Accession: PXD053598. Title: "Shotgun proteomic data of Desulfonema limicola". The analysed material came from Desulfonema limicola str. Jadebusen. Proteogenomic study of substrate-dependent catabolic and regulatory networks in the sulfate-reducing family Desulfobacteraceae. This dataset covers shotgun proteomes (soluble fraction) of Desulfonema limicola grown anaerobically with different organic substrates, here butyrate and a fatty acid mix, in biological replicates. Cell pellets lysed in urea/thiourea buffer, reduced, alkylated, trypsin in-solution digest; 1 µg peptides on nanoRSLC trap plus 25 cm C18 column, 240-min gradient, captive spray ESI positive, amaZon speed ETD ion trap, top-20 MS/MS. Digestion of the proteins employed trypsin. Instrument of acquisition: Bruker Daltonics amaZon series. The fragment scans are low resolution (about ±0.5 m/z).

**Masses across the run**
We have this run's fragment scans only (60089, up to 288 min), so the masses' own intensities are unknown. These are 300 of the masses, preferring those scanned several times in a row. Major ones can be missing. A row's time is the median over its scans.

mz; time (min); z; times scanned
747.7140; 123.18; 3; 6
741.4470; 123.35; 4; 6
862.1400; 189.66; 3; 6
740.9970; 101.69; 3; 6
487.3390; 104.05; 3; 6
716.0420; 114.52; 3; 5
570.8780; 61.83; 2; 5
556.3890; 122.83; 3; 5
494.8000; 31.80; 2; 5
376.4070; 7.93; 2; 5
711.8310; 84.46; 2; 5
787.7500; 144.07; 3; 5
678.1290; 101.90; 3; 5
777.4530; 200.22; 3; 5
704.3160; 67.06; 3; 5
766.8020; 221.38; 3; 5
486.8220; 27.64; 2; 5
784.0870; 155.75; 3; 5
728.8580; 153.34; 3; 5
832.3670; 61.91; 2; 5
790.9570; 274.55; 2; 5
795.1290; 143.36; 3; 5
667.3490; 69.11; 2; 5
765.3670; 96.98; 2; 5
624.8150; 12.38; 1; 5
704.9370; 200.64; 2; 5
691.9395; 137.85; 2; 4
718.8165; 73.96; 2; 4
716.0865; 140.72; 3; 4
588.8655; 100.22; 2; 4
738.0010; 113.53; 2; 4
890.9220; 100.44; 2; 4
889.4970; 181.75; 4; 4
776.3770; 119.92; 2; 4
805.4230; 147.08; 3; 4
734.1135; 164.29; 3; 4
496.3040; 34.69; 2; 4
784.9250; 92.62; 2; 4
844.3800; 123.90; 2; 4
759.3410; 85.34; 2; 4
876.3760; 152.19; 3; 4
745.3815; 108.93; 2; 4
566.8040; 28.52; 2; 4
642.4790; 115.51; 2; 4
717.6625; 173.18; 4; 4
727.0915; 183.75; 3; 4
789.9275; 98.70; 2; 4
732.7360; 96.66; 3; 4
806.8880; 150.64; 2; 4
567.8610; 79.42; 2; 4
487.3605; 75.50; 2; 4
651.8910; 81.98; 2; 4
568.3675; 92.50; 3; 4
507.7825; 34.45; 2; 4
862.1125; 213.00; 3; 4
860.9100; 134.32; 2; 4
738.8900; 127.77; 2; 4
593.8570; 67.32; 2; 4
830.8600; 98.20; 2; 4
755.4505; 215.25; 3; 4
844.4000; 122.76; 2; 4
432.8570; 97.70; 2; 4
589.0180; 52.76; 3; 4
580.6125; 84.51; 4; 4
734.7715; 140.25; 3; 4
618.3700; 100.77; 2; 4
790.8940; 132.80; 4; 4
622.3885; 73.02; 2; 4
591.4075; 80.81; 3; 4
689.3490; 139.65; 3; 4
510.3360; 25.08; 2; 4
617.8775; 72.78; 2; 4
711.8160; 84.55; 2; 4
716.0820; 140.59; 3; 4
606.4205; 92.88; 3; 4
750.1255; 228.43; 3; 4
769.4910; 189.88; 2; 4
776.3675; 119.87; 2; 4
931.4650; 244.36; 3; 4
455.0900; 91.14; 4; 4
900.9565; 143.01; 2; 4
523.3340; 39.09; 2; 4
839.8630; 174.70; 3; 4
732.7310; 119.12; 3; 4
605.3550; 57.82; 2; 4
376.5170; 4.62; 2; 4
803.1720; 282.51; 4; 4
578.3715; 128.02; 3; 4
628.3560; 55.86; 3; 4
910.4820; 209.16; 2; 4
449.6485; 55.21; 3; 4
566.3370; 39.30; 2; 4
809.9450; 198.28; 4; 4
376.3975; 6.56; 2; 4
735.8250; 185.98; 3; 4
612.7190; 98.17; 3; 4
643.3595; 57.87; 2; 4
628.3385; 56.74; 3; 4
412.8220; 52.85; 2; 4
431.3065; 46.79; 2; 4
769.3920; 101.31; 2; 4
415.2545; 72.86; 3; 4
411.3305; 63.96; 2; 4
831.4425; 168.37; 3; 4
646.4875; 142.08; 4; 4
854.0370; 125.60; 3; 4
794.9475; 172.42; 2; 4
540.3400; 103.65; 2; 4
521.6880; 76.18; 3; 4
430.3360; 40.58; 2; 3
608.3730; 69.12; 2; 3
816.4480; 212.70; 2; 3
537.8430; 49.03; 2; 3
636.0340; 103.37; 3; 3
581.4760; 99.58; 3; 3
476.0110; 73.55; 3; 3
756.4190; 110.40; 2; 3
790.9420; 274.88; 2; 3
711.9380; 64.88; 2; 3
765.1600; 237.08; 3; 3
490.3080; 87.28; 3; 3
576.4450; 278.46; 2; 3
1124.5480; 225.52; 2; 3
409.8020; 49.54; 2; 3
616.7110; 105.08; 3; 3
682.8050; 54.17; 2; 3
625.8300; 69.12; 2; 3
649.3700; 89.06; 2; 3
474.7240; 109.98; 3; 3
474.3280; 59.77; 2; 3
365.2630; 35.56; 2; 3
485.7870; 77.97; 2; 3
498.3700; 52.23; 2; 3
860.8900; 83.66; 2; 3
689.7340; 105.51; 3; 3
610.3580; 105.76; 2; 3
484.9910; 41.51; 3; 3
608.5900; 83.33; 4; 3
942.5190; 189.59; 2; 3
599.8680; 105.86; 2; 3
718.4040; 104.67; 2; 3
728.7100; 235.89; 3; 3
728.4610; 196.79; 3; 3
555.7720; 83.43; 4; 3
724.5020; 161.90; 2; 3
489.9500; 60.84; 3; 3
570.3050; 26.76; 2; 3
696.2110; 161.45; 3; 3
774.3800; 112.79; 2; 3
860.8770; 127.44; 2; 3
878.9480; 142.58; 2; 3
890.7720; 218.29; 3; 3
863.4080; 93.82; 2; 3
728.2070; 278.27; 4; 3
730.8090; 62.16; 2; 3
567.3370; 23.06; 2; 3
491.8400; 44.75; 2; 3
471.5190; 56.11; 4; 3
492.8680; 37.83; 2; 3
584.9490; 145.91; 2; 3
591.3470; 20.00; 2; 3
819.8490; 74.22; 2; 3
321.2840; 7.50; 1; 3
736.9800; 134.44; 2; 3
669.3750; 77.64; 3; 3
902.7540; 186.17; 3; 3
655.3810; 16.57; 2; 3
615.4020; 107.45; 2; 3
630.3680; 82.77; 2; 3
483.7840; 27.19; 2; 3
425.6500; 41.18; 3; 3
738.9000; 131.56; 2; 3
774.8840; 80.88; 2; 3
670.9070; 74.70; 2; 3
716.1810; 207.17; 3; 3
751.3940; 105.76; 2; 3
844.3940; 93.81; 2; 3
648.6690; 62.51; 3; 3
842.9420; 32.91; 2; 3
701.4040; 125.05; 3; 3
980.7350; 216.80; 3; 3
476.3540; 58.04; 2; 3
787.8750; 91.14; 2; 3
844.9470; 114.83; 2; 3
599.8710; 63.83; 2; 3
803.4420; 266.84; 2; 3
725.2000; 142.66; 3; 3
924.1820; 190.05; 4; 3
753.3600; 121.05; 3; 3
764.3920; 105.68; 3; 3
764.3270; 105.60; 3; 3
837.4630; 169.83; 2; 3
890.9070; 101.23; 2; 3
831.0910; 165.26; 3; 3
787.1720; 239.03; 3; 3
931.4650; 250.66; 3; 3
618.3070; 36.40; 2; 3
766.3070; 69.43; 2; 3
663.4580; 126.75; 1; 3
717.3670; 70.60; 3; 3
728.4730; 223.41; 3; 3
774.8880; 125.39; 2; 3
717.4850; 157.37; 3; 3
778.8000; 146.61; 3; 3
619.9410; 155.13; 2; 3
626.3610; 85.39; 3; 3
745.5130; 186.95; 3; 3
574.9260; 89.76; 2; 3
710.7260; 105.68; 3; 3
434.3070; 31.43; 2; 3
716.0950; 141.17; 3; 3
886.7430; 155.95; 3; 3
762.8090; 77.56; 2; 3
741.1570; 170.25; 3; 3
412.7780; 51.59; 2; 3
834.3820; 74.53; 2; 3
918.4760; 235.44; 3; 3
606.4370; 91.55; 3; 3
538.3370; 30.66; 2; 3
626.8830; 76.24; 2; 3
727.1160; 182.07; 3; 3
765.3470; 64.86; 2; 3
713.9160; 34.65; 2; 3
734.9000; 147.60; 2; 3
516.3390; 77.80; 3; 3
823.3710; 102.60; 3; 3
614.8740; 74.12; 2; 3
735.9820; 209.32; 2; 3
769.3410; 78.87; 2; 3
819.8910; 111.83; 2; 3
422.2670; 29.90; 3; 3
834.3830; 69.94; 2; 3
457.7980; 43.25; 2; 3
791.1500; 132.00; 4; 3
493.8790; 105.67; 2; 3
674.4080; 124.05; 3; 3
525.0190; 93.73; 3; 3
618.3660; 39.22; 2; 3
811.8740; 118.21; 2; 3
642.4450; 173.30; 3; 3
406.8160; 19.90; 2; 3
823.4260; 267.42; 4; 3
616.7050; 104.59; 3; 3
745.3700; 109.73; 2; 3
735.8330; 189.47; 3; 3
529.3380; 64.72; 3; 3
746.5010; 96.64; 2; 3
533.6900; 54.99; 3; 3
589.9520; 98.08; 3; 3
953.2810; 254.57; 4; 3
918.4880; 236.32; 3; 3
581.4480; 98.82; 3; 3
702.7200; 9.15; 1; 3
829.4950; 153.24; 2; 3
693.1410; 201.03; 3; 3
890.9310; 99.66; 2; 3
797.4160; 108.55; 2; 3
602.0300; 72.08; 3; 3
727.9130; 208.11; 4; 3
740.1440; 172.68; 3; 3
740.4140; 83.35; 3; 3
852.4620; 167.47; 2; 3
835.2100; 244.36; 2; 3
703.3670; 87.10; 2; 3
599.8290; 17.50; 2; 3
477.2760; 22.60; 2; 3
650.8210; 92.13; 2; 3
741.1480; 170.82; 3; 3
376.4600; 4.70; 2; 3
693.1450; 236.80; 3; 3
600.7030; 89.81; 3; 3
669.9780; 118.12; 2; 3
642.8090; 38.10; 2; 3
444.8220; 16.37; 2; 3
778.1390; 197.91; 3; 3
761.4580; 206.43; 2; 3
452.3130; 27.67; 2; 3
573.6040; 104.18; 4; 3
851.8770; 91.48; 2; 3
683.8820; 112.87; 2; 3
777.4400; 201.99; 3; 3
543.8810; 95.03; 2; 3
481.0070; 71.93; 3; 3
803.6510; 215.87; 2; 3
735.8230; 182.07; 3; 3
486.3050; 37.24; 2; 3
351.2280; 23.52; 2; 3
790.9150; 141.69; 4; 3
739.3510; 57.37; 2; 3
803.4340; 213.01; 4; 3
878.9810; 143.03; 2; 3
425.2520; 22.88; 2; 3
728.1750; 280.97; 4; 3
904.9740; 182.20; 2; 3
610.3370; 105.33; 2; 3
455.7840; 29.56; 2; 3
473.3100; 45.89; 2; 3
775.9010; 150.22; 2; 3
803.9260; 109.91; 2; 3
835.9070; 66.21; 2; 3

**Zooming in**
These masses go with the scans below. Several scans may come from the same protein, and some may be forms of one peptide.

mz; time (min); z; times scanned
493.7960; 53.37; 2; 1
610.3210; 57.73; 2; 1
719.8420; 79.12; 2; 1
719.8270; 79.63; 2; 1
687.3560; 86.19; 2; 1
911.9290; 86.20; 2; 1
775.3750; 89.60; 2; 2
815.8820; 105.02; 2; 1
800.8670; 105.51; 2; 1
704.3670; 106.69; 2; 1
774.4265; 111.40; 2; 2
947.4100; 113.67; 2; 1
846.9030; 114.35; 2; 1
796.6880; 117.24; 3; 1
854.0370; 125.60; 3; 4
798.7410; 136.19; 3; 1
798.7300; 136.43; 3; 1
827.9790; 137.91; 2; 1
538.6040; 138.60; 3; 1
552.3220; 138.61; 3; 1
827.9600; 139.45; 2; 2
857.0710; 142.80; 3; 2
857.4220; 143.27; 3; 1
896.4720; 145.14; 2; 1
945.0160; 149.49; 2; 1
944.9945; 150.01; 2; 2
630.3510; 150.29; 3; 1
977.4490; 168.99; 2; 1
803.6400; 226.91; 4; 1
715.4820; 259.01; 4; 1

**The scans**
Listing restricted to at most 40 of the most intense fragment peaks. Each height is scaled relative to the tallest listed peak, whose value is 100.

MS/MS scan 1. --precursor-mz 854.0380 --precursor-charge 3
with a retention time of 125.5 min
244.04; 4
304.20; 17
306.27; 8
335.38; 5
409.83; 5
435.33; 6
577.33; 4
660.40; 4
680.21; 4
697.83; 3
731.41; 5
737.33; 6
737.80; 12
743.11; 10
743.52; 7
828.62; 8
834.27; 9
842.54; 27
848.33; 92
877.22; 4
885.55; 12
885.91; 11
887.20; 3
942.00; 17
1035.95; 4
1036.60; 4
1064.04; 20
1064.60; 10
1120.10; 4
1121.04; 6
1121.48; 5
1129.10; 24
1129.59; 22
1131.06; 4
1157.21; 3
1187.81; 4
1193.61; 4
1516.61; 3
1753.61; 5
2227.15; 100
Fragment annotation:
304.20	y2
306.27	a2
409.83	y6^2+
435.33	b3
660.40	b6-H2O
697.83	y11^2+
743.11	y19^3+
828.62	y13^2+
848.33	parent-H2O^3+
885.55	y14^2+
942.00	y15^2+
1120.10	b19-H2O^2+
1129.10	b19^2+
1187.81	y20^2+
1193.61	b20^2+
2227.15	y19
Top hit: WFTGGELNTC(+57.02)YNALDYHVDER (confidence 0.99)
From: Propionate-CoA ligase (prpE2, A0A975BCD6)

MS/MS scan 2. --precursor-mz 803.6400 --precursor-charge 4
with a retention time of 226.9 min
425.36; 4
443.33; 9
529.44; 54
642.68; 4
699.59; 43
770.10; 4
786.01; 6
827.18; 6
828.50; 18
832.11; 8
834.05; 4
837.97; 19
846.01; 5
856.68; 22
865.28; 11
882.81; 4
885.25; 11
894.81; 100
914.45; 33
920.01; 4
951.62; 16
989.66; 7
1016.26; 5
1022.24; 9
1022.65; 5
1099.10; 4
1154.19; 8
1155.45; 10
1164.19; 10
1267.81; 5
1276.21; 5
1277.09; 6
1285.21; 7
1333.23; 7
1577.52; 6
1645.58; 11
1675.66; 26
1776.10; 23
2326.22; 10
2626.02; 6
Fragment annotation:
443.33	y7^2+ or a4
529.44	y4
642.68	y5
699.59	y6
828.50	b7-H2O
865.28	y22^3+
894.81	b23^3+
914.45	y23^3+
989.66	y25^3+
1022.24	y26-H2O^3+ or b26^3+
1099.10	b19^2+
1276.21	b22-H2O^2+
1285.21	b22^2+
2326.22	b20
Top hit: EDLIFDLGN(+0.98)HVDDSVHLFEEWGLPVWK as its M+1 isotope (confidence 0.75) / EDLIFDLGNHVDDSVHLFEEWGLPVWK as its M+2 isotope (confidence 0.15)
From: Adenylylsulfate reductase, subunit alpha (aprA, A0A975GFM6)

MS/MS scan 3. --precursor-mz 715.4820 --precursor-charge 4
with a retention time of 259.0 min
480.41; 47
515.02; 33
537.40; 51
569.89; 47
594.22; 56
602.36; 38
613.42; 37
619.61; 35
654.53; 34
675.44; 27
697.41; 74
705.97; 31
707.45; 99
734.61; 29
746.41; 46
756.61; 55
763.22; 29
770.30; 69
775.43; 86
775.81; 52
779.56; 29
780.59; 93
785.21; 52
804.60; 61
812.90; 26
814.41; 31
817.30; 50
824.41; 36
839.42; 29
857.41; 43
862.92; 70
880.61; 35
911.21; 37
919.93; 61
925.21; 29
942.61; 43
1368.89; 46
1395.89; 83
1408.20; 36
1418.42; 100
Fragment annotation: -
Top hit: none found

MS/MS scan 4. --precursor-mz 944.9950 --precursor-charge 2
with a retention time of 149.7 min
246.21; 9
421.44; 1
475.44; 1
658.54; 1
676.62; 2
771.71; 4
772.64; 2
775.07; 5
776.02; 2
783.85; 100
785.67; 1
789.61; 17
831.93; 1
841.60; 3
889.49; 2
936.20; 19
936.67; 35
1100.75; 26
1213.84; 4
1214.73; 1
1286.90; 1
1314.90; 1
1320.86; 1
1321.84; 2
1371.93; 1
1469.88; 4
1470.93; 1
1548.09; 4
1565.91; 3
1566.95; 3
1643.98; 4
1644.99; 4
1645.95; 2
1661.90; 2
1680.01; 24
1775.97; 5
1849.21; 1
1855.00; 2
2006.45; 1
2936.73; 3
Fragment annotation:
246.21	y2
421.44	b4
475.44	y4
658.54	b7-H2O
676.62	b7
771.71	b8-H2O
772.64	b8-H2O 13C
783.85	y14^2+
789.61	b8 or y6
936.20	parent-H2O^2+
1100.75	b11 or y9
1213.84	y10
1214.73	y10 13C
1286.90	b12
1548.09	y14-H2O
1565.91	y14
1566.95	y14 13C
1643.98	b15
1644.99	b15 13C
1661.90	y15-NH3
1775.97	y16
Top hit: LPLPPGTLPTLWQNDAR (confidence 0.99)
From: Propionate-CoA ligase (prpE2, A0A975BCD6)

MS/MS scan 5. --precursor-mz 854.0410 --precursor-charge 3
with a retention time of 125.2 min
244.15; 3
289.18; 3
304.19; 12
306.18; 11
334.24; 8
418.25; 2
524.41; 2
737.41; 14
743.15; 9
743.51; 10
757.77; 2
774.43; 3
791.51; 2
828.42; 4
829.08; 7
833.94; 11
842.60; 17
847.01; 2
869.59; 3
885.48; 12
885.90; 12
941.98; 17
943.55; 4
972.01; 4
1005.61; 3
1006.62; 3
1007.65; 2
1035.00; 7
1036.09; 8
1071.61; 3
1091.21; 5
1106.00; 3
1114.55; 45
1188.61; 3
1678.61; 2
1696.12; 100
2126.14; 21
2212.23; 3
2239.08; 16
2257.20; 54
Same precursor as scan 1 and at about the same time. The peaks in common include that scan's y2, y13^2+, y14^2+, y15^2+ and y19^3+.
Fragment annotation:
304.19	y2
306.18	a2
334.24	b2
418.25	b3-NH3
737.41	y19-H2O^3+
743.15	y19^3+
757.77	b13^2+
774.43	b7-NH3
791.51	b7
828.42	y13^2+
885.48	y14^2+
941.98	y15^2+
1035.00	y17^2+
1071.61	b18^2+
2126.14	y18
2239.08	b19-H2O
2257.20	b19
Top hit: WFTGGELNTC(+57.02)YNALDYHVDER (confidence 0.90)
From: Propionate-CoA ligase (prpE2, A0A975BCD6)

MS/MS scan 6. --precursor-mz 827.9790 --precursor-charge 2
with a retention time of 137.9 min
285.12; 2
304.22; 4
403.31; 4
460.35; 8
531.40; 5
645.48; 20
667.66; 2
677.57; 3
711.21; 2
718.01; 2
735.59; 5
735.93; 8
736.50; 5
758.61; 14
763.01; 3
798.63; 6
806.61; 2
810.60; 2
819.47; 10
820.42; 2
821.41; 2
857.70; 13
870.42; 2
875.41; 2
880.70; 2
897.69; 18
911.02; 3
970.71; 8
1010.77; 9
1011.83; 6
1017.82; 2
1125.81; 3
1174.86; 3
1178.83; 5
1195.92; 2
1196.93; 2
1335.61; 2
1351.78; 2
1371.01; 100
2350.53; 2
Fragment annotation:
304.22	y2
403.31	y3
460.35	y4
531.40	y5
645.48	y6
667.66	b7-H2O
735.59	y14^2+
758.61	y7
798.63	b8
857.70	y8
880.70	b9-NH3
897.69	b9
970.71	y9
1010.77	b10
1011.83	b10 13C
1174.86	y11
1178.83	b12-NH3
1195.92	b12
1196.93	b12 13C
1371.01	y13
Top hit: GQVPVGFLVLNAGVER (confidence 0.99)
From: Propionate-CoA ligase (prpE2, A0A975BCD6)

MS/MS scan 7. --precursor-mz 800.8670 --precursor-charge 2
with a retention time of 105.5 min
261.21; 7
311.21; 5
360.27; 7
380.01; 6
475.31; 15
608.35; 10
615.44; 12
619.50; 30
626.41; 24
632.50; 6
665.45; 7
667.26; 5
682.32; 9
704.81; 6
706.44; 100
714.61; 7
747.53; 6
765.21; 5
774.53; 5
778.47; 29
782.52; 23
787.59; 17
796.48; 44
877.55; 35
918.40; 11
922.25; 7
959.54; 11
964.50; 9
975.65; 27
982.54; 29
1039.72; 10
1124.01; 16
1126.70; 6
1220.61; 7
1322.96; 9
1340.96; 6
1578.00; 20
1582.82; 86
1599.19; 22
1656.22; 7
Fragment annotation:
261.21	y2
360.27	y3
475.31	y4
608.35	b5-H2O
619.50	y6
626.41	b5
665.45	b6-H2O
706.44	y7
778.47	b7-H2O
787.59	y8-H2O
796.48	b7
877.55	b8-H2O
964.50	b9-H2O
975.65	y10
982.54	b9
1039.72	b10
1126.70	b11
Top hit: EADYFGIVSGSDVNK (confidence 0.99)
From: FMN-binding protein (dnl_44780, A0A975BB90)

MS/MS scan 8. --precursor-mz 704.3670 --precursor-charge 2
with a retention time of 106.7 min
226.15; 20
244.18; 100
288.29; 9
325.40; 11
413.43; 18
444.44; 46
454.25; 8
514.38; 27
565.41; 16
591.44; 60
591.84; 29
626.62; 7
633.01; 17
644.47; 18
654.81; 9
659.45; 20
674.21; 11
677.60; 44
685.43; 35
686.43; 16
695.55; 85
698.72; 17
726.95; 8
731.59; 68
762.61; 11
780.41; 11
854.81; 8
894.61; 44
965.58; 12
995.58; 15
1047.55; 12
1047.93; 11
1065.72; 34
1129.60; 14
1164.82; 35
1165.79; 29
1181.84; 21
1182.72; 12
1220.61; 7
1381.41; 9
Fragment annotation:
244.18	y2
325.40	y3-H2O
413.43	b3
444.44	y4
514.38	b4
591.44	y10^2+
626.62	y6-H2O
644.47	y6
659.45	b5-H2O
677.60	b5
695.55	parent-H2O^2+
731.59	y7
894.61	y8
995.58	y9
1047.55	b9-H2O
1065.72	b9
1164.82	b10
1165.79	b10 13C
1181.84	y10
1182.72	y10 13C
Top hit: LLWTYSEATVPK (confidence 0.99)
From: Propionyl-CoA carboxylase beta chain (pccB, A0A975B5Z8)

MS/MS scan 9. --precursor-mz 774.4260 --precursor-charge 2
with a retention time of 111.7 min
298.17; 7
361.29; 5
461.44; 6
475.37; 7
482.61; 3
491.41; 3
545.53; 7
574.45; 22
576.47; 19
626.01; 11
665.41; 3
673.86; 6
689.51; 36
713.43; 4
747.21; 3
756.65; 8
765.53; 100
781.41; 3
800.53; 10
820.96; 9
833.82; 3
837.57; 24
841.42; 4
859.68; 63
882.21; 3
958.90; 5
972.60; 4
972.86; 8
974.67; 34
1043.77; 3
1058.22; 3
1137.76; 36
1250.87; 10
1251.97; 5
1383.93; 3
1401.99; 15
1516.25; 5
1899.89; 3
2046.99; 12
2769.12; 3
Fragment annotation:
298.17	b3
361.29	y3
475.37	y4
574.45	b5
576.47	y5
626.01	y11^2+
689.51	b6
765.53	parent-H2O^2+
841.42	y8-H2O
859.68	y8
972.86	b9
974.67	y9
1137.76	y10
1250.87	y11
1251.97	y11 13C
1383.93	b13-H2O
1401.99	b13
Top hit: IAIIYDSPVTNTIK (confidence 0.99)
From: Propionate-CoA ligase (prpE2, A0A975BCD6)

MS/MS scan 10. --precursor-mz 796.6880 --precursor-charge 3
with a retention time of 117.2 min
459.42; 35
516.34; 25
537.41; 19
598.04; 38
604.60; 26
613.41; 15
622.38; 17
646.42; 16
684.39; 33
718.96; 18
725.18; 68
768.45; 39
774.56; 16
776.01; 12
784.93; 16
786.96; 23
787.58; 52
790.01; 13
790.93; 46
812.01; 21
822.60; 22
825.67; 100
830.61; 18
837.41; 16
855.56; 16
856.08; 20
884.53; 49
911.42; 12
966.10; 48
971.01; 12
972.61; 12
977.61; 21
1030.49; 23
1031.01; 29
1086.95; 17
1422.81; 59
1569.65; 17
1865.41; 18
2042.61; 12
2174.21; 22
Fragment annotation:
459.42	y3
598.04	y10^2+ or b11^2+
613.41	y5
622.38	b5
718.96	y19-H2O^3+
768.45	y13^2+
790.93	parent-H2O^3+
812.01	y14^2+
830.61	y7-NH3
855.56	y15^2+
1086.95	y19^2+
1422.81	y12
Top hit: SELEYGSSLNNPSYSFGPFHR (confidence 0.90)
From: Penicillin acylase family protein (dnl_02670, A0A975GEB5)

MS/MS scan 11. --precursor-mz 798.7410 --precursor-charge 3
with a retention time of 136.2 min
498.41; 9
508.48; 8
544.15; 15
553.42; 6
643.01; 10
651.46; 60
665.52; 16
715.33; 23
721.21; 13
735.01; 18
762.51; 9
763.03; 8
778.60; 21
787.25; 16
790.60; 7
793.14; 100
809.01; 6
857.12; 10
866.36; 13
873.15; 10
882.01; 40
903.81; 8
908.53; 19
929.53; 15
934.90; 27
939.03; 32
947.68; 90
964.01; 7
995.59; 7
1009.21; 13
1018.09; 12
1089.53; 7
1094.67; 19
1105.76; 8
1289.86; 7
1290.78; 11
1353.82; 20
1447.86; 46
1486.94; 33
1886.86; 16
Fragment annotation:
508.48	y3
553.42	y10^2+
651.46	y12^2+
715.33	y13^2+ or b14-H2O^2+
735.01	y14-H2O^2+
793.14	parent-H2O^3+
857.12	b17-H2O^2+
866.36	b17^2+
873.15	y16-H2O^2+
882.01	y16^2+
908.53	b8
929.53	y8-H2O or y17-H2O^2+
947.68	y8
1089.53	y20^2+
1105.76	y10
1289.86	b12
1447.86	b14
1486.94	y14
1886.86	b19
Top hit: GC(+57.02)TSILFEGKPVGTPDAGVFWR (confidence 0.90)
From: Propionate-CoA ligase (prpE2, A0A975BCD6)

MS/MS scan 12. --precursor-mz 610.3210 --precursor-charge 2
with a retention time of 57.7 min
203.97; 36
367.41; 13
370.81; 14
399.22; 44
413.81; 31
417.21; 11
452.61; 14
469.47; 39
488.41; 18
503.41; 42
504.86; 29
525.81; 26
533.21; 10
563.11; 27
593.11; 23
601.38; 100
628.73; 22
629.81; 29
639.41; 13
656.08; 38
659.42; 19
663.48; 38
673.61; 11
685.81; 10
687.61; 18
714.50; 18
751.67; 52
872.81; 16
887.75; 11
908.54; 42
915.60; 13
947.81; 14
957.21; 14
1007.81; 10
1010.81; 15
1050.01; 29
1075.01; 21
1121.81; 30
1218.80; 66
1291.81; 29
Fragment annotation:
203.97	y2
399.22	b4
503.41	y5
601.38	parent-H2O^2+
663.48	y6
887.75	b9
908.54	y9
1007.81	y10
Top hit: VIVSASC(+57.02)GIEGK (confidence 0.99)
From: Propionate-CoA ligase (prpE2, A0A975BCD6)

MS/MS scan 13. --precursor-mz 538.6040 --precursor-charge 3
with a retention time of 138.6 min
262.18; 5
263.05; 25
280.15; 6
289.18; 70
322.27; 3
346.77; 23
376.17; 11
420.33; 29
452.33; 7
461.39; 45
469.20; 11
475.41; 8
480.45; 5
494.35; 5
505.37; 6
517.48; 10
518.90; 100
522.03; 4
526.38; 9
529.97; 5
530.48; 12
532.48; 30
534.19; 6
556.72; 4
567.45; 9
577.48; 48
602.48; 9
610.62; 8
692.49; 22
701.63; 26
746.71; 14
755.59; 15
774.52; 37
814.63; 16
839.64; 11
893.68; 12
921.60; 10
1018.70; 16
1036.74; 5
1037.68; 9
Fragment annotation:
289.18	y5^2+
322.27	y2
346.77	y6^2+
420.33	y7^2+
452.33	b7-H2O^2+
461.39	b7^2+
480.45	y4
518.90	b8^2+
532.48	parent-H2O^3+
567.45	b9^2+
577.48	y5
692.49	y6
774.52	b6
839.64	y7
921.60	b7
1036.74	b8
Top hit: ERLDLFFDPGTFR as its M+1 isotope (confidence 0.85)
From: Propionyl-CoA carboxylase beta chain (pccB, A0A975B5Z8)

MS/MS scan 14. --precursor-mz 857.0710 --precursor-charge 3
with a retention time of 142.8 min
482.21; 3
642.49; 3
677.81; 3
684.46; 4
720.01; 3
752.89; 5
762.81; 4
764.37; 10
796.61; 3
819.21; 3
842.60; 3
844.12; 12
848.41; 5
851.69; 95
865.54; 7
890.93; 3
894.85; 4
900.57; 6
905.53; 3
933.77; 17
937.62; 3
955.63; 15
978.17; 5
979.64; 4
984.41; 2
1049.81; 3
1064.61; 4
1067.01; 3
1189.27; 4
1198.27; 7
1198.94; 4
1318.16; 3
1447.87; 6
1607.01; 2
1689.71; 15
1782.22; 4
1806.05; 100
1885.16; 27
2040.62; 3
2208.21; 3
Fragment annotation:
684.46	b8
764.37	y6
842.60	b10
844.12	b18-H2O^2+
848.41	y7-NH3
865.54	y7
937.62	b11-H2O
955.63	b11
979.64	y8
1067.01	b22^2+
1189.27	b24-H2O^2+
1198.27	b24^2+
1806.05	b19
1885.16	b20-H2O
Top hit: SGAVAQGLSAINTYIGSNTPDDYVR (confidence 0.90)
From: Adenylylsulfate reductase, subunit alpha (aprA, A0A975GFM6)

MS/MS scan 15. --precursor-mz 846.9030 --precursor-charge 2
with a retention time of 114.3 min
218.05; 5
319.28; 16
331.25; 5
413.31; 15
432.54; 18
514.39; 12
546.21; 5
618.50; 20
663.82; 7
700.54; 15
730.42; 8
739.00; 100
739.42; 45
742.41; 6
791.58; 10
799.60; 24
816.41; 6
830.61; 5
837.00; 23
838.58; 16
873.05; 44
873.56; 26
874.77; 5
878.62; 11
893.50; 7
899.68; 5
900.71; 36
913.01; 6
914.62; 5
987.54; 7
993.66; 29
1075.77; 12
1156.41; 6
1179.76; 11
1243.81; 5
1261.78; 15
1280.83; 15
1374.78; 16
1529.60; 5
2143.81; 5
Fragment annotation:
319.28	y3
413.31	b4
432.54	y4
514.39	b5
618.50	y6
700.54	b6
739.00	y13^2+
878.62	y8
993.66	y9
1075.77	b9
1179.76	y10
1243.81	b11-H2O
1261.78	b11
1280.83	y11
1374.78	b12
Top hit: TDPVTWDEMGEITAK (confidence 0.99)
From: sn-glycerol-3-phosphate-binding periplasmic protein UgpB (ugpB, A0A975GIG4)

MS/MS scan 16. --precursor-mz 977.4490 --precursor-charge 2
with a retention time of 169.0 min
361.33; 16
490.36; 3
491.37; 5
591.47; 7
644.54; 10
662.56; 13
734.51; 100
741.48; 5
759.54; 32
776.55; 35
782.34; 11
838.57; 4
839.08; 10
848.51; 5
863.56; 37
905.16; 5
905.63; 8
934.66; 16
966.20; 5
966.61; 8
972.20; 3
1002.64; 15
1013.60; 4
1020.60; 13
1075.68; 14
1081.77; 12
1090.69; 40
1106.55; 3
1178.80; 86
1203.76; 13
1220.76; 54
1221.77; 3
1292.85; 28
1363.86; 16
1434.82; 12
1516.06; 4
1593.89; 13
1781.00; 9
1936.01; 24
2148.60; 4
Fragment annotation:
361.33	y2
490.36	y3
591.47	b6
644.54	b7-H2O
662.56	b7
734.51	y5
759.54	b8-NH3
776.55	b8
782.34	y14^2+
838.57	y15^2+
863.56	y6
934.66	y7
1002.64	b10-H2O
1020.60	b10
1081.77	y8
1178.80	y9
1203.76	b12-NH3
1220.76	b12
1221.77	b12 13C
1292.85	y10
1363.86	y11
1434.82	y12
1593.89	b15
Top hit: MFIGAAANPFAEPFEWR (confidence 0.99)
From: Methylenetetrahydrofolate reductase (dnl_57470, A0A975BD66)

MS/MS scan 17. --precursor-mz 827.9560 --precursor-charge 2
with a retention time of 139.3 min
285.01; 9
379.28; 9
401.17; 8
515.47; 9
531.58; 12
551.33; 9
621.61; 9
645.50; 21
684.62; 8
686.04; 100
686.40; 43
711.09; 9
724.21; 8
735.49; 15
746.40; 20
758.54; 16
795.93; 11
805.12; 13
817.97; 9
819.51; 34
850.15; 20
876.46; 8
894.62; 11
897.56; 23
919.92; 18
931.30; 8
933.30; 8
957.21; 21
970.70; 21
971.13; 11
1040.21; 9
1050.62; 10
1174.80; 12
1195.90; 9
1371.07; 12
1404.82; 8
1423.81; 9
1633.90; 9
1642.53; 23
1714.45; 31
Same precursor as scan 6. Shared peaks include scan 6's b12, y5, y6, y7, y9, y11, y13 and y14^2+.
Fragment annotation:
531.58	y5
645.50	y6
686.04	y13^2+
735.49	y14^2+
758.54	y7
897.56	b9
970.70	y9
1174.80	y11
1195.90	b12
1371.07	y13
Top hit: GQVPVGFLVLNAGVER (confidence 0.99)
From: Propionate-CoA ligase (prpE2, A0A975BCD6)

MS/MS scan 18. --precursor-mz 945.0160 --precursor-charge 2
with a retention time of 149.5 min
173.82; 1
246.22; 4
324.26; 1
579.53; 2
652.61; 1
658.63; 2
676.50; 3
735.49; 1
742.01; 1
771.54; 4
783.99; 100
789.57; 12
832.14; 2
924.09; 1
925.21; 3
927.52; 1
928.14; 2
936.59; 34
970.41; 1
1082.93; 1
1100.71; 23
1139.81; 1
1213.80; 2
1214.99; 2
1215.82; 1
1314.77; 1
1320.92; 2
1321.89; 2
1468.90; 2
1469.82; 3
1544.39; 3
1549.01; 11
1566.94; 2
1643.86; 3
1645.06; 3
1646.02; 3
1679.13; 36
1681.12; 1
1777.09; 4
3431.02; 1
The same precursor as scan 4 and at about the same time. Recurring here: scan 4's b7, b15 and y2.
Fragment annotation:
246.22	y2
324.26	b3
658.63	b7-H2O
676.50	b7
789.57	y6 or b8
1100.71	y9 or b11
1468.90	y13
1549.01	y14-NH3
1643.86	b15
1645.06	b15 13C
1679.13	y15
Top hit: LPLPPGTLPTLWQNDAR (confidence 0.99)
From: Propionate-CoA ligase (prpE2, A0A975BCD6)

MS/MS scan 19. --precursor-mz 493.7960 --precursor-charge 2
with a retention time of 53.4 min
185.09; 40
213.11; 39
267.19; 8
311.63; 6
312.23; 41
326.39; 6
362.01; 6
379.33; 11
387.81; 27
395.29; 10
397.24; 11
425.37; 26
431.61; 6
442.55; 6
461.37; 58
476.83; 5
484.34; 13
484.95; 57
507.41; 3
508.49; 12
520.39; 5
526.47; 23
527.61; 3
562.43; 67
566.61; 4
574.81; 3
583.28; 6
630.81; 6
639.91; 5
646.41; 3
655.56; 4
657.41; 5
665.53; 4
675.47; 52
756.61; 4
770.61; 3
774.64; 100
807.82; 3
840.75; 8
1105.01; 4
Fragment annotation:
185.09	a2
213.11	b2
312.23	b3
387.81	y8^2+
397.24	a4
425.37	b4
461.37	y5
484.95	parent-H2O^2+
508.49	b5-H2O
526.47	b5
527.61	b5 13C
562.43	y6
583.28	b6
657.41	y7-H2O
675.47	y7
756.61	y8-H2O
774.64	y8
840.75	b9
Top hit: VLVLTGAGEK (confidence 0.99)
From: Short-chain-enoyl-CoA hydratase (crt, A0A975GGP8)

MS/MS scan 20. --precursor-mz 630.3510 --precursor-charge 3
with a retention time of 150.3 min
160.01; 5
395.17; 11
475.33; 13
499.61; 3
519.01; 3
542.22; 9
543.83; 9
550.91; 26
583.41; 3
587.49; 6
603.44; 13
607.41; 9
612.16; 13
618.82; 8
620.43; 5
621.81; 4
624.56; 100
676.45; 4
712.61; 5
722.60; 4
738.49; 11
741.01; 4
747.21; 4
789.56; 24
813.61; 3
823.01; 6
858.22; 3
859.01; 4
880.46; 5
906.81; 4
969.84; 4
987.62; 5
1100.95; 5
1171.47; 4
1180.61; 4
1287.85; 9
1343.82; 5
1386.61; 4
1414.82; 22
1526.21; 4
Fragment annotation:
395.17	b8^2+ or y6^2+
475.33	y4
542.22	b11-H2O^2+ or y9-H2O^2+
550.91	y9^2+ or b11^2+
603.44	y5
607.41	y10^2+
624.56	parent-H2O^3+
676.45	b7
789.56	y6 or b8
813.61	b15-H2O^2+
858.22	b16^2+
987.62	b10
1100.95	b11
1414.82	b13
Top hit: LPLPPGTLPTLWQNDAR (confidence 0.90)
From: Propionate-CoA ligase (prpE2, A0A975BCD6)

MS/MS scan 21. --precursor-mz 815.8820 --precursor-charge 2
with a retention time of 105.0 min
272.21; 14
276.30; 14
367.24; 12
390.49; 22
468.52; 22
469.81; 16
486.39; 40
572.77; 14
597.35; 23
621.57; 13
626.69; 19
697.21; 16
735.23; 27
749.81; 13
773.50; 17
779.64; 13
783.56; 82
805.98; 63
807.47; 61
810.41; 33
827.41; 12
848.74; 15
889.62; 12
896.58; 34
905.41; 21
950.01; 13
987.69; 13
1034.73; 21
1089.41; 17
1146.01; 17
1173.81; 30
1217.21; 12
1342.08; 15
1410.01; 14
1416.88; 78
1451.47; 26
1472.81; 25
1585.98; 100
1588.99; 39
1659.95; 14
Fragment annotation:
367.24	y3
468.52	y4
597.35	y5
626.69	y11-H2O^2+
735.23	b6
783.56	y7
848.74	b7
896.58	y8
905.41	b8
1034.73	b9
1416.88	y12
Top hit: LTFEDELGEETYGK (confidence 0.99)
From: Penicillin acylase family protein (dnl_02670, A0A975GEB5)

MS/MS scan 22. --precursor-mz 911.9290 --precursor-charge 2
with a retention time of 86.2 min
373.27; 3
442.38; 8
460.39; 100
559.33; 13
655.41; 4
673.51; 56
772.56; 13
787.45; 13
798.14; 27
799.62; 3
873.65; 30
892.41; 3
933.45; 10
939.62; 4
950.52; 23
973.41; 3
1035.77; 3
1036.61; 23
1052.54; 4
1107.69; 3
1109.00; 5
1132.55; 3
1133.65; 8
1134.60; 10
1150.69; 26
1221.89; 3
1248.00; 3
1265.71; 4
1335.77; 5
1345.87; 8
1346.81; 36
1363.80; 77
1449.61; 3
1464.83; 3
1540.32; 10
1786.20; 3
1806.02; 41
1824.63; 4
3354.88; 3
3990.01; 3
Fragment annotation:
442.38	y4-H2O
460.39	y4
559.33	y5
655.41	y6-H2O
673.51	y6
772.56	y7
787.45	b7
873.65	y8
933.45	b8-NH3
950.52	b8
1036.61	y9
1107.69	y10
1132.55	b10-H2O
1133.65	b10-NH3
1150.69	b10
1221.89	y11
1345.87	b12-H2O
1346.81	b12-NH3
1363.80	b12
1464.83	y13
Top hit: NIMENNAYTVNVPSEK (confidence 0.99)
From: FMN-binding protein (dnl_44780, A0A975BB90)

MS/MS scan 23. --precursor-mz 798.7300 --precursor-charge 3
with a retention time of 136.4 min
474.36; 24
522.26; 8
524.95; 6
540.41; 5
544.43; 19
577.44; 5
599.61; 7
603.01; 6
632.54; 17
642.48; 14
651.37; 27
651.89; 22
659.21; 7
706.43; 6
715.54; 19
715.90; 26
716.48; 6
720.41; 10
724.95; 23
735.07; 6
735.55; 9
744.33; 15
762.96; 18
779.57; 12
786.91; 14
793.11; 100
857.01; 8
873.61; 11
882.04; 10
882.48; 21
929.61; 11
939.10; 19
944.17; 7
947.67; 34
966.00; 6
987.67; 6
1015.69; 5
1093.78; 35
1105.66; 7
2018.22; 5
The same precursor as scan 11 and at about the same time. Recurring here: scan 11's y8, y10, y12^2+ and y16^2+.
Fragment annotation:
474.36	y8^2+
524.95	y9^2+
603.01	y11^2+
632.54	b6
642.48	y12-H2O^2+
651.37	y12^2+
706.43	y13-H2O^2+
715.54	y13^2+ or b14-H2O^2+
735.07	y14-H2O^2+
735.55	y6
744.33	y14^2+
779.57	b7
793.11	parent-H2O^3+
857.01	b17-H2O^2+
882.04	y16^2+
929.61	y8-H2O or y17-H2O^2+
944.17	b19^2+
947.67	y8
1093.78	b10
1105.66	y10
Top hit: GC(+57.02)TSILFEGKPVGTPDAGVFWR (confidence 0.99)
From: Propionate-CoA ligase (prpE2, A0A975BCD6)

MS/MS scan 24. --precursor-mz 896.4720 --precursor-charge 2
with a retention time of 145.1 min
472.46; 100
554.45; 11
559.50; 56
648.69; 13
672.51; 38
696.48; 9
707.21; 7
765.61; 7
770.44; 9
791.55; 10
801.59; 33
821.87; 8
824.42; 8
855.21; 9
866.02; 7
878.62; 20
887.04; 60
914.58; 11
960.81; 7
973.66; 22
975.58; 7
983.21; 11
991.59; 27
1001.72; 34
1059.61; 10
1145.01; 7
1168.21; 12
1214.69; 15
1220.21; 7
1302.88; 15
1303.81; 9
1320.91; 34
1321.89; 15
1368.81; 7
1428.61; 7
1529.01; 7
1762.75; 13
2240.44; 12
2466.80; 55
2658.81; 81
Fragment annotation:
472.46	y4
559.50	y5
672.51	y6
791.55	b7
801.59	y7
878.62	b8
887.04	parent-H2O^2+
914.58	y8
973.66	b9-H2O
991.59	b9
1001.72	y9
1302.88	b12-H2O
1320.91	b12
1321.89	b12 13C
Top hit: GQYLSEISIELSPLSR (confidence 0.90)
From: Rhodanese-like domain-containing protein (dnl_27060, A0A975B7S6)

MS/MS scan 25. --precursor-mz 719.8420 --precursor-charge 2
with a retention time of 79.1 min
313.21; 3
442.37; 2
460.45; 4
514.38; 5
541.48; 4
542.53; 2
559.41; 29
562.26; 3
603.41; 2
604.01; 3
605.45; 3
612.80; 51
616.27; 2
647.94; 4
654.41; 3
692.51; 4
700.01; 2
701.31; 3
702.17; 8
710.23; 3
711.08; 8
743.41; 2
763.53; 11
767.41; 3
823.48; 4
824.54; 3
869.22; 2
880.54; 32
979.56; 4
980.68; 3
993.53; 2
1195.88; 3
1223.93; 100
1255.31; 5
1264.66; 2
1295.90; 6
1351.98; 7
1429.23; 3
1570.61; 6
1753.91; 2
Fragment annotation:
313.21	b4
442.37	b5-H2O
460.45	b5
541.48	b6-H2O
559.41	b6
562.26	y6
603.41	y12-H2O^2+
647.94	y13^2+
711.08	parent-H2O^2+
763.53	b8
823.48	y8
824.54	y8 13C
880.54	y9
979.56	y10
980.68	y10 13C
1223.93	y12
1264.66	b14
Top hit: SGAPFVGFNDSGGAR (confidence 0.99)
From: Propionyl-CoA carboxylase beta chain (pccB, A0A975B5Z8)

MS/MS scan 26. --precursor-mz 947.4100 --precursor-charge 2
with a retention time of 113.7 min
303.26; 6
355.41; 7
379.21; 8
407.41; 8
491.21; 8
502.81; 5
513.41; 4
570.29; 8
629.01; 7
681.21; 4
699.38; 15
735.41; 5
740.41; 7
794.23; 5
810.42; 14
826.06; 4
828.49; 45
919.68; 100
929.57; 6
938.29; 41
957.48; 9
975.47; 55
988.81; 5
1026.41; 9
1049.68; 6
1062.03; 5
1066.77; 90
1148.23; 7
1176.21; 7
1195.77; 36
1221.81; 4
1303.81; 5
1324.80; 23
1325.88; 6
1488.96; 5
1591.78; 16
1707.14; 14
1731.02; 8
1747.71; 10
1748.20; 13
Fragment annotation:
303.26	y3
379.21	a4
407.41	b4
513.41	y5-H2O
570.29	b5
699.38	b6
735.41	y12-H2O^2+
810.42	b7-H2O
826.06	y13^2+
828.49	b7
919.68	y8
938.29	parent-H2O^2+
957.48	b8-H2O
975.47	b8
1049.68	y9-NH3
1066.77	y9
1195.77	y10
1324.80	y11
1325.88	y11 13C
1591.78	b13
1731.02	b15-NH3
1747.71	b15
Top hit: ADGYYEEFPYQEVGVK (confidence 0.99)
From: sn-glycerol-3-phosphate-binding periplasmic protein UgpB (ugpB, A0A975GIG4)

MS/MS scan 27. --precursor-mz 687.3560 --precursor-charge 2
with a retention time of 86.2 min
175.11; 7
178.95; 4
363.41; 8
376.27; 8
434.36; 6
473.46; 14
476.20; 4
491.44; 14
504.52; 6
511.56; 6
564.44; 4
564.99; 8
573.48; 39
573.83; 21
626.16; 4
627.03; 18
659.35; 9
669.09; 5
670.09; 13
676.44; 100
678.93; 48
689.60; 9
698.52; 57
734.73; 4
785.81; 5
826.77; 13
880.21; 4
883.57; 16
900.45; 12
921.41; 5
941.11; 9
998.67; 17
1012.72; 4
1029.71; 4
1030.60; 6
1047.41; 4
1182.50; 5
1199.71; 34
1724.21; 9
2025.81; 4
Fragment annotation:
175.11	y1
376.27	b3
473.46	y4
491.44	b4
564.44	y10-H2O^2+
573.48	y10^2+
659.35	b6-NH3
676.44	b6
698.52	y6
826.77	y7
883.57	y8
998.67	y9
1012.72	b9-NH3
1029.71	b9
1199.71	b11
Top hit: DIFDGQPQQGIR (confidence 0.99)
From: Rhodanese-like domain-containing protein (dnl_27060, A0A975B7S6)

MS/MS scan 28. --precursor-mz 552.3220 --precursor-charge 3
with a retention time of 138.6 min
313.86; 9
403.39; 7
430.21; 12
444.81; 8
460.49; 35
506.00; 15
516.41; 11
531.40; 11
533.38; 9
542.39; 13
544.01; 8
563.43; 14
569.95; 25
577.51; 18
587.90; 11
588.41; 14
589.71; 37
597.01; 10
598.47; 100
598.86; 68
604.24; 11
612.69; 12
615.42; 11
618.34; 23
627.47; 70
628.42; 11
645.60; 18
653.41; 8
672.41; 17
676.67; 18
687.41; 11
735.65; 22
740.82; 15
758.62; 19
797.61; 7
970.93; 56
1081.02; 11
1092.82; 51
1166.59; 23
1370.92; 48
The same neutral mass as scan 6, at another charge. Shared peaks include scan 6's y3, y4, y5, y6, y7, y9, y13 and y14^2+.
Fragment annotation:
403.39	y3
460.49	y4
506.00	b10^2+
531.40	y5
587.90	y11^2+
589.71	b12-H2O^2+
598.47	b12^2+
618.34	b13-H2O^2+
645.60	y6
676.67	b14^2+
735.65	y14^2+
758.62	y7
970.93	y9
1370.92	y13
Top hit: GQVPVGFLVLNAGVER (confidence 0.99)
From: Propionate-CoA ligase (prpE2, A0A975BCD6)

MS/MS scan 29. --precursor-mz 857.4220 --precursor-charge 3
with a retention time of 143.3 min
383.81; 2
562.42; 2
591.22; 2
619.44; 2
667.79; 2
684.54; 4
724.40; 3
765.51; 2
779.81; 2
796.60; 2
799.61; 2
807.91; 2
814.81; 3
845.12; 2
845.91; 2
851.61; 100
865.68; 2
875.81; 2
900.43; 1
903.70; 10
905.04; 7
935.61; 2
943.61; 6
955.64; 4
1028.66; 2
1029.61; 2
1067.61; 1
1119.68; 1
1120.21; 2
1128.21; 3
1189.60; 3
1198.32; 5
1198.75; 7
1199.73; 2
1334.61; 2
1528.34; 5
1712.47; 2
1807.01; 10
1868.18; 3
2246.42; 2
Compared with scan 14, this peptide measures about 1.05 Da heavier. The peaks in common include that scan's b8, b11 and b24^2+.
Fragment annotation:
684.54	b8
724.40	b15^2+
851.61	parent-H2O^3+
903.70	b19^2+
943.61	b20-H2O^2+
955.64	b11
1189.60	b24-H2O^2+
1198.75	b24^2+
1807.01	b19
Top hit: SGAVAQGLSAIN(+0.98)TYIGSNTPDDYVR (confidence 0.75)
From: Adenylylsulfate reductase, subunit alpha (aprA, A0A975GFM6), if the peptide is right

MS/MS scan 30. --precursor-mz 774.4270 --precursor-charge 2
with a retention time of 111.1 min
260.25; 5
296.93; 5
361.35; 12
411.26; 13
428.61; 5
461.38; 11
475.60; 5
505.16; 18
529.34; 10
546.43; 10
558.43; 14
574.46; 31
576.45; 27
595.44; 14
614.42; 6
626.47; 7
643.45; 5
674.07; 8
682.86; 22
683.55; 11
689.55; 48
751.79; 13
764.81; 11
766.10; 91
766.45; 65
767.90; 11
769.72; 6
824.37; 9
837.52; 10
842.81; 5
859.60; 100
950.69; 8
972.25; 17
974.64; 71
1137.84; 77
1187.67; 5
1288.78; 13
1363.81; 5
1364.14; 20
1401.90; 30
Same precursor as scan 9. Shared peaks include scan 9's b5, b6, b13, y3, y5, y8, y9 and y10.
Fragment annotation:
260.25	y2
361.35	y3
411.26	b4
546.43	a5
558.43	y5-H2O
574.46	b5
576.45	y5
682.86	y12^2+
689.55	b6
859.60	y8
974.64	y9
1137.84	y10
1187.67	b11
1288.78	b12
1363.81	y12
1401.90	b13
Top hit: IAIIYDSPVTNTIK (confidence 0.99)
From: Propionate-CoA ligase (prpE2, A0A975BCD6)

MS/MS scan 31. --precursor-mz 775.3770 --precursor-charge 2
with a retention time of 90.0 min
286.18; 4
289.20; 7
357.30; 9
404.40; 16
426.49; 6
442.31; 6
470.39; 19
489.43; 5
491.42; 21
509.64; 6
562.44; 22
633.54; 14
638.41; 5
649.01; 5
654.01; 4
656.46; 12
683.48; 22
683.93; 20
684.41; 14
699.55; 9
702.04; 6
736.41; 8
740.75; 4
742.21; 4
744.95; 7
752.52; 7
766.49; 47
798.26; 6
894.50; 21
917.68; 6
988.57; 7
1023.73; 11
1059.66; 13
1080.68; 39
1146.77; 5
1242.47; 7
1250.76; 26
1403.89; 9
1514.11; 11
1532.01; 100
Fragment annotation:
289.20	y3
357.30	b4
404.40	y4
442.31	a5
470.39	b5
491.42	y5
562.44	y6
633.54	y7
638.41	b7-H2O
656.46	b7
683.48	y14^2+
752.52	b8-H2O
766.49	parent-H2O^2+
894.50	y9
917.68	b9
988.57	b10
1023.73	y10
1059.66	b11
1080.68	y11
1146.77	b12
1250.76	y13
1403.89	b15
Top hit: ALN(+0.98)GLGENFAASDAAK (confidence 0.98)
From: Adenylylsulfate reductase, subunit alpha (aprA, A0A975GFM6)

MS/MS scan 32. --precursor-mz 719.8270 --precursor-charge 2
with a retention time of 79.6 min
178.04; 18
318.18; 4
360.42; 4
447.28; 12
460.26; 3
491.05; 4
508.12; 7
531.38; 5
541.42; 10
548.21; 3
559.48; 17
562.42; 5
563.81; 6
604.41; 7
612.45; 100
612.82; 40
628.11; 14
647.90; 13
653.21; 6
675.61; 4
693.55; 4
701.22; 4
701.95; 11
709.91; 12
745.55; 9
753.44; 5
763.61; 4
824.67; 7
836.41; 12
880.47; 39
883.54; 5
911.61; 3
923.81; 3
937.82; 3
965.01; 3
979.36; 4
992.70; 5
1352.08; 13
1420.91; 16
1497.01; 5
Same precursor as scan 25. Recurring here: scan 25's b5, b6, b8, y6, y9 and y13^2+.
Fragment annotation:
360.42	y4
447.28	y5
460.26	b5
531.38	a6
541.42	b6-H2O
559.48	b6
562.42	y6
563.81	y11^2+
612.45	y12^2+
647.90	y13^2+
745.55	b8-H2O
763.61	b8
880.47	y9
992.70	b10
1352.08	y14
Top hit: SGAPFVGFNDSGGAR (confidence 0.99)
From: Propionyl-CoA carboxylase beta chain (pccB, A0A975B5Z8)

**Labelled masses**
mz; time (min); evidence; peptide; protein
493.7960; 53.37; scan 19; VLVLTGAGEK; crt
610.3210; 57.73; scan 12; VIVSASC(+57.02)GIEGK; prpE2
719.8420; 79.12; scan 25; SGAPFVGFNDSGGAR; pccB
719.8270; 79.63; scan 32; SGAPFVGFNDSGGAR; pccB
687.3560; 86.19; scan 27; DIFDGQPQQGIR; Rhodanese-like domain-containing protein (A0A975B7S6)
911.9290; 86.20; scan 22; NIMENNAYTVNVPSEK; FMN-binding protein (A0A975BB90)
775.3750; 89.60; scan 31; ALN(+0.98)GLGENFAASDAAK; aprA
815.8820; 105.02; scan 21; LTFEDELGEETYGK; Penicillin acylase family protein (A0A975GEB5)
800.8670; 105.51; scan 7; EADYFGIVSGSDVNK; FMN-binding protein (A0A975BB90)
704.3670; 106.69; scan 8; LLWTYSEATVPK; pccB
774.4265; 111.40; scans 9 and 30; IAIIYDSPVTNTIK; prpE2
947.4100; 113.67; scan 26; ADGYYEEFPYQEVGVK; ugpB
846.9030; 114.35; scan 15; TDPVTWDEMGEITAK; ugpB
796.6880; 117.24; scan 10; SELEYGSSLNNPSYSFGPFHR; Penicillin acylase family protein (A0A975GEB5)
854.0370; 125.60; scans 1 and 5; WFTGGELNTC(+57.02)YNALDYHVDER; prpE2
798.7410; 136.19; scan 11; GC(+57.02)TSILFEGKPVGTPDAGVFWR; prpE2
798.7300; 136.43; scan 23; GC(+57.02)TSILFEGKPVGTPDAGVFWR; prpE2
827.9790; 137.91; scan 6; GQVPVGFLVLNAGVER; prpE2
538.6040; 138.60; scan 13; ERLDLFFDPGTFR as its M+1 isotope; pccB
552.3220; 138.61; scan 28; GQVPVGFLVLNAGVER; prpE2
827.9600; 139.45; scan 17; GQVPVGFLVLNAGVER; prpE2
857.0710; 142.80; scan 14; SGAVAQGLSAINTYIGSNTPDDYVR; aprA
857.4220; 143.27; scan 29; SGAVAQGLSAIN(+0.98)TYIGSNTPDDYVR (uncertain); aprA, if the peptide is right
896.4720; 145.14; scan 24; GQYLSEISIELSPLSR; Rhodanese-like domain-containing protein (A0A975B7S6)
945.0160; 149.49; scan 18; LPLPPGTLPTLWQNDAR; prpE2
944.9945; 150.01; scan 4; LPLPPGTLPTLWQNDAR; prpE2
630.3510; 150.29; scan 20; LPLPPGTLPTLWQNDAR; prpE2
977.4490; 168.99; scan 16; MFIGAAANPFAEPFEWR; Methylenetetrahydrofolate reductase (A0A975BD66)
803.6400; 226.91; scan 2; EDLIFDLGN(+0.98)HVDDSVHLFEEWGLPVWK as its M+1 isotope (uncertain); aprA
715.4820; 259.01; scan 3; not assigned; -

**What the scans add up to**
- Scans 1, 4, 5, 6, 9, 11, 12, 17, 18, 20, 23, 28 and 30: 6 peptides of Propionate-CoA ligase (prpE2, A0A975BCD6). These scans cover residues 47-67, 73-86, 162-173, 302-323, 448-464 and 537-552 of its 635 residues.
- Scans 2, 14 and 31: 3 peptides of Adenylylsulfate reductase, subunit alpha (aprA, A0A975GFM6). These scans cover residues 62-86, 98-124 and 295-310 of its 657 residues. Scan 29 may belong here too.
- Scans 7 and 22: 2 peptides of FMN-binding protein (dnl_44780, A0A975BB90). These scans cover residues 59-74 and 78-92 of its 188 residues.
- Scans 8, 13, 25 and 32: 3 peptides of Propionyl-CoA carboxylase beta chain (pccB, A0A975B5Z8). These scans cover residues 40-52, 121-135 and 385-396 of its 517 residues.
- Scans 10 and 21: 2 peptides of Penicillin acylase family protein (dnl_02670, A0A975GEB5). These scans cover residues 617-637 and 740-753 of its 901 residues.
- Scans 15 and 26: 2 peptides of sn-glycerol-3-phosphate-binding periplasmic protein UgpB (ugpB, A0A975GIG4). These scans cover residues 168-182 and 364-379 of its 443 residues.
- Scans 24 and 27: 2 peptides of Rhodanese-like domain-containing protein (dnl_27060, A0A975B7S6). These scans cover residues 181-196 and 307-318 of its 560 residues.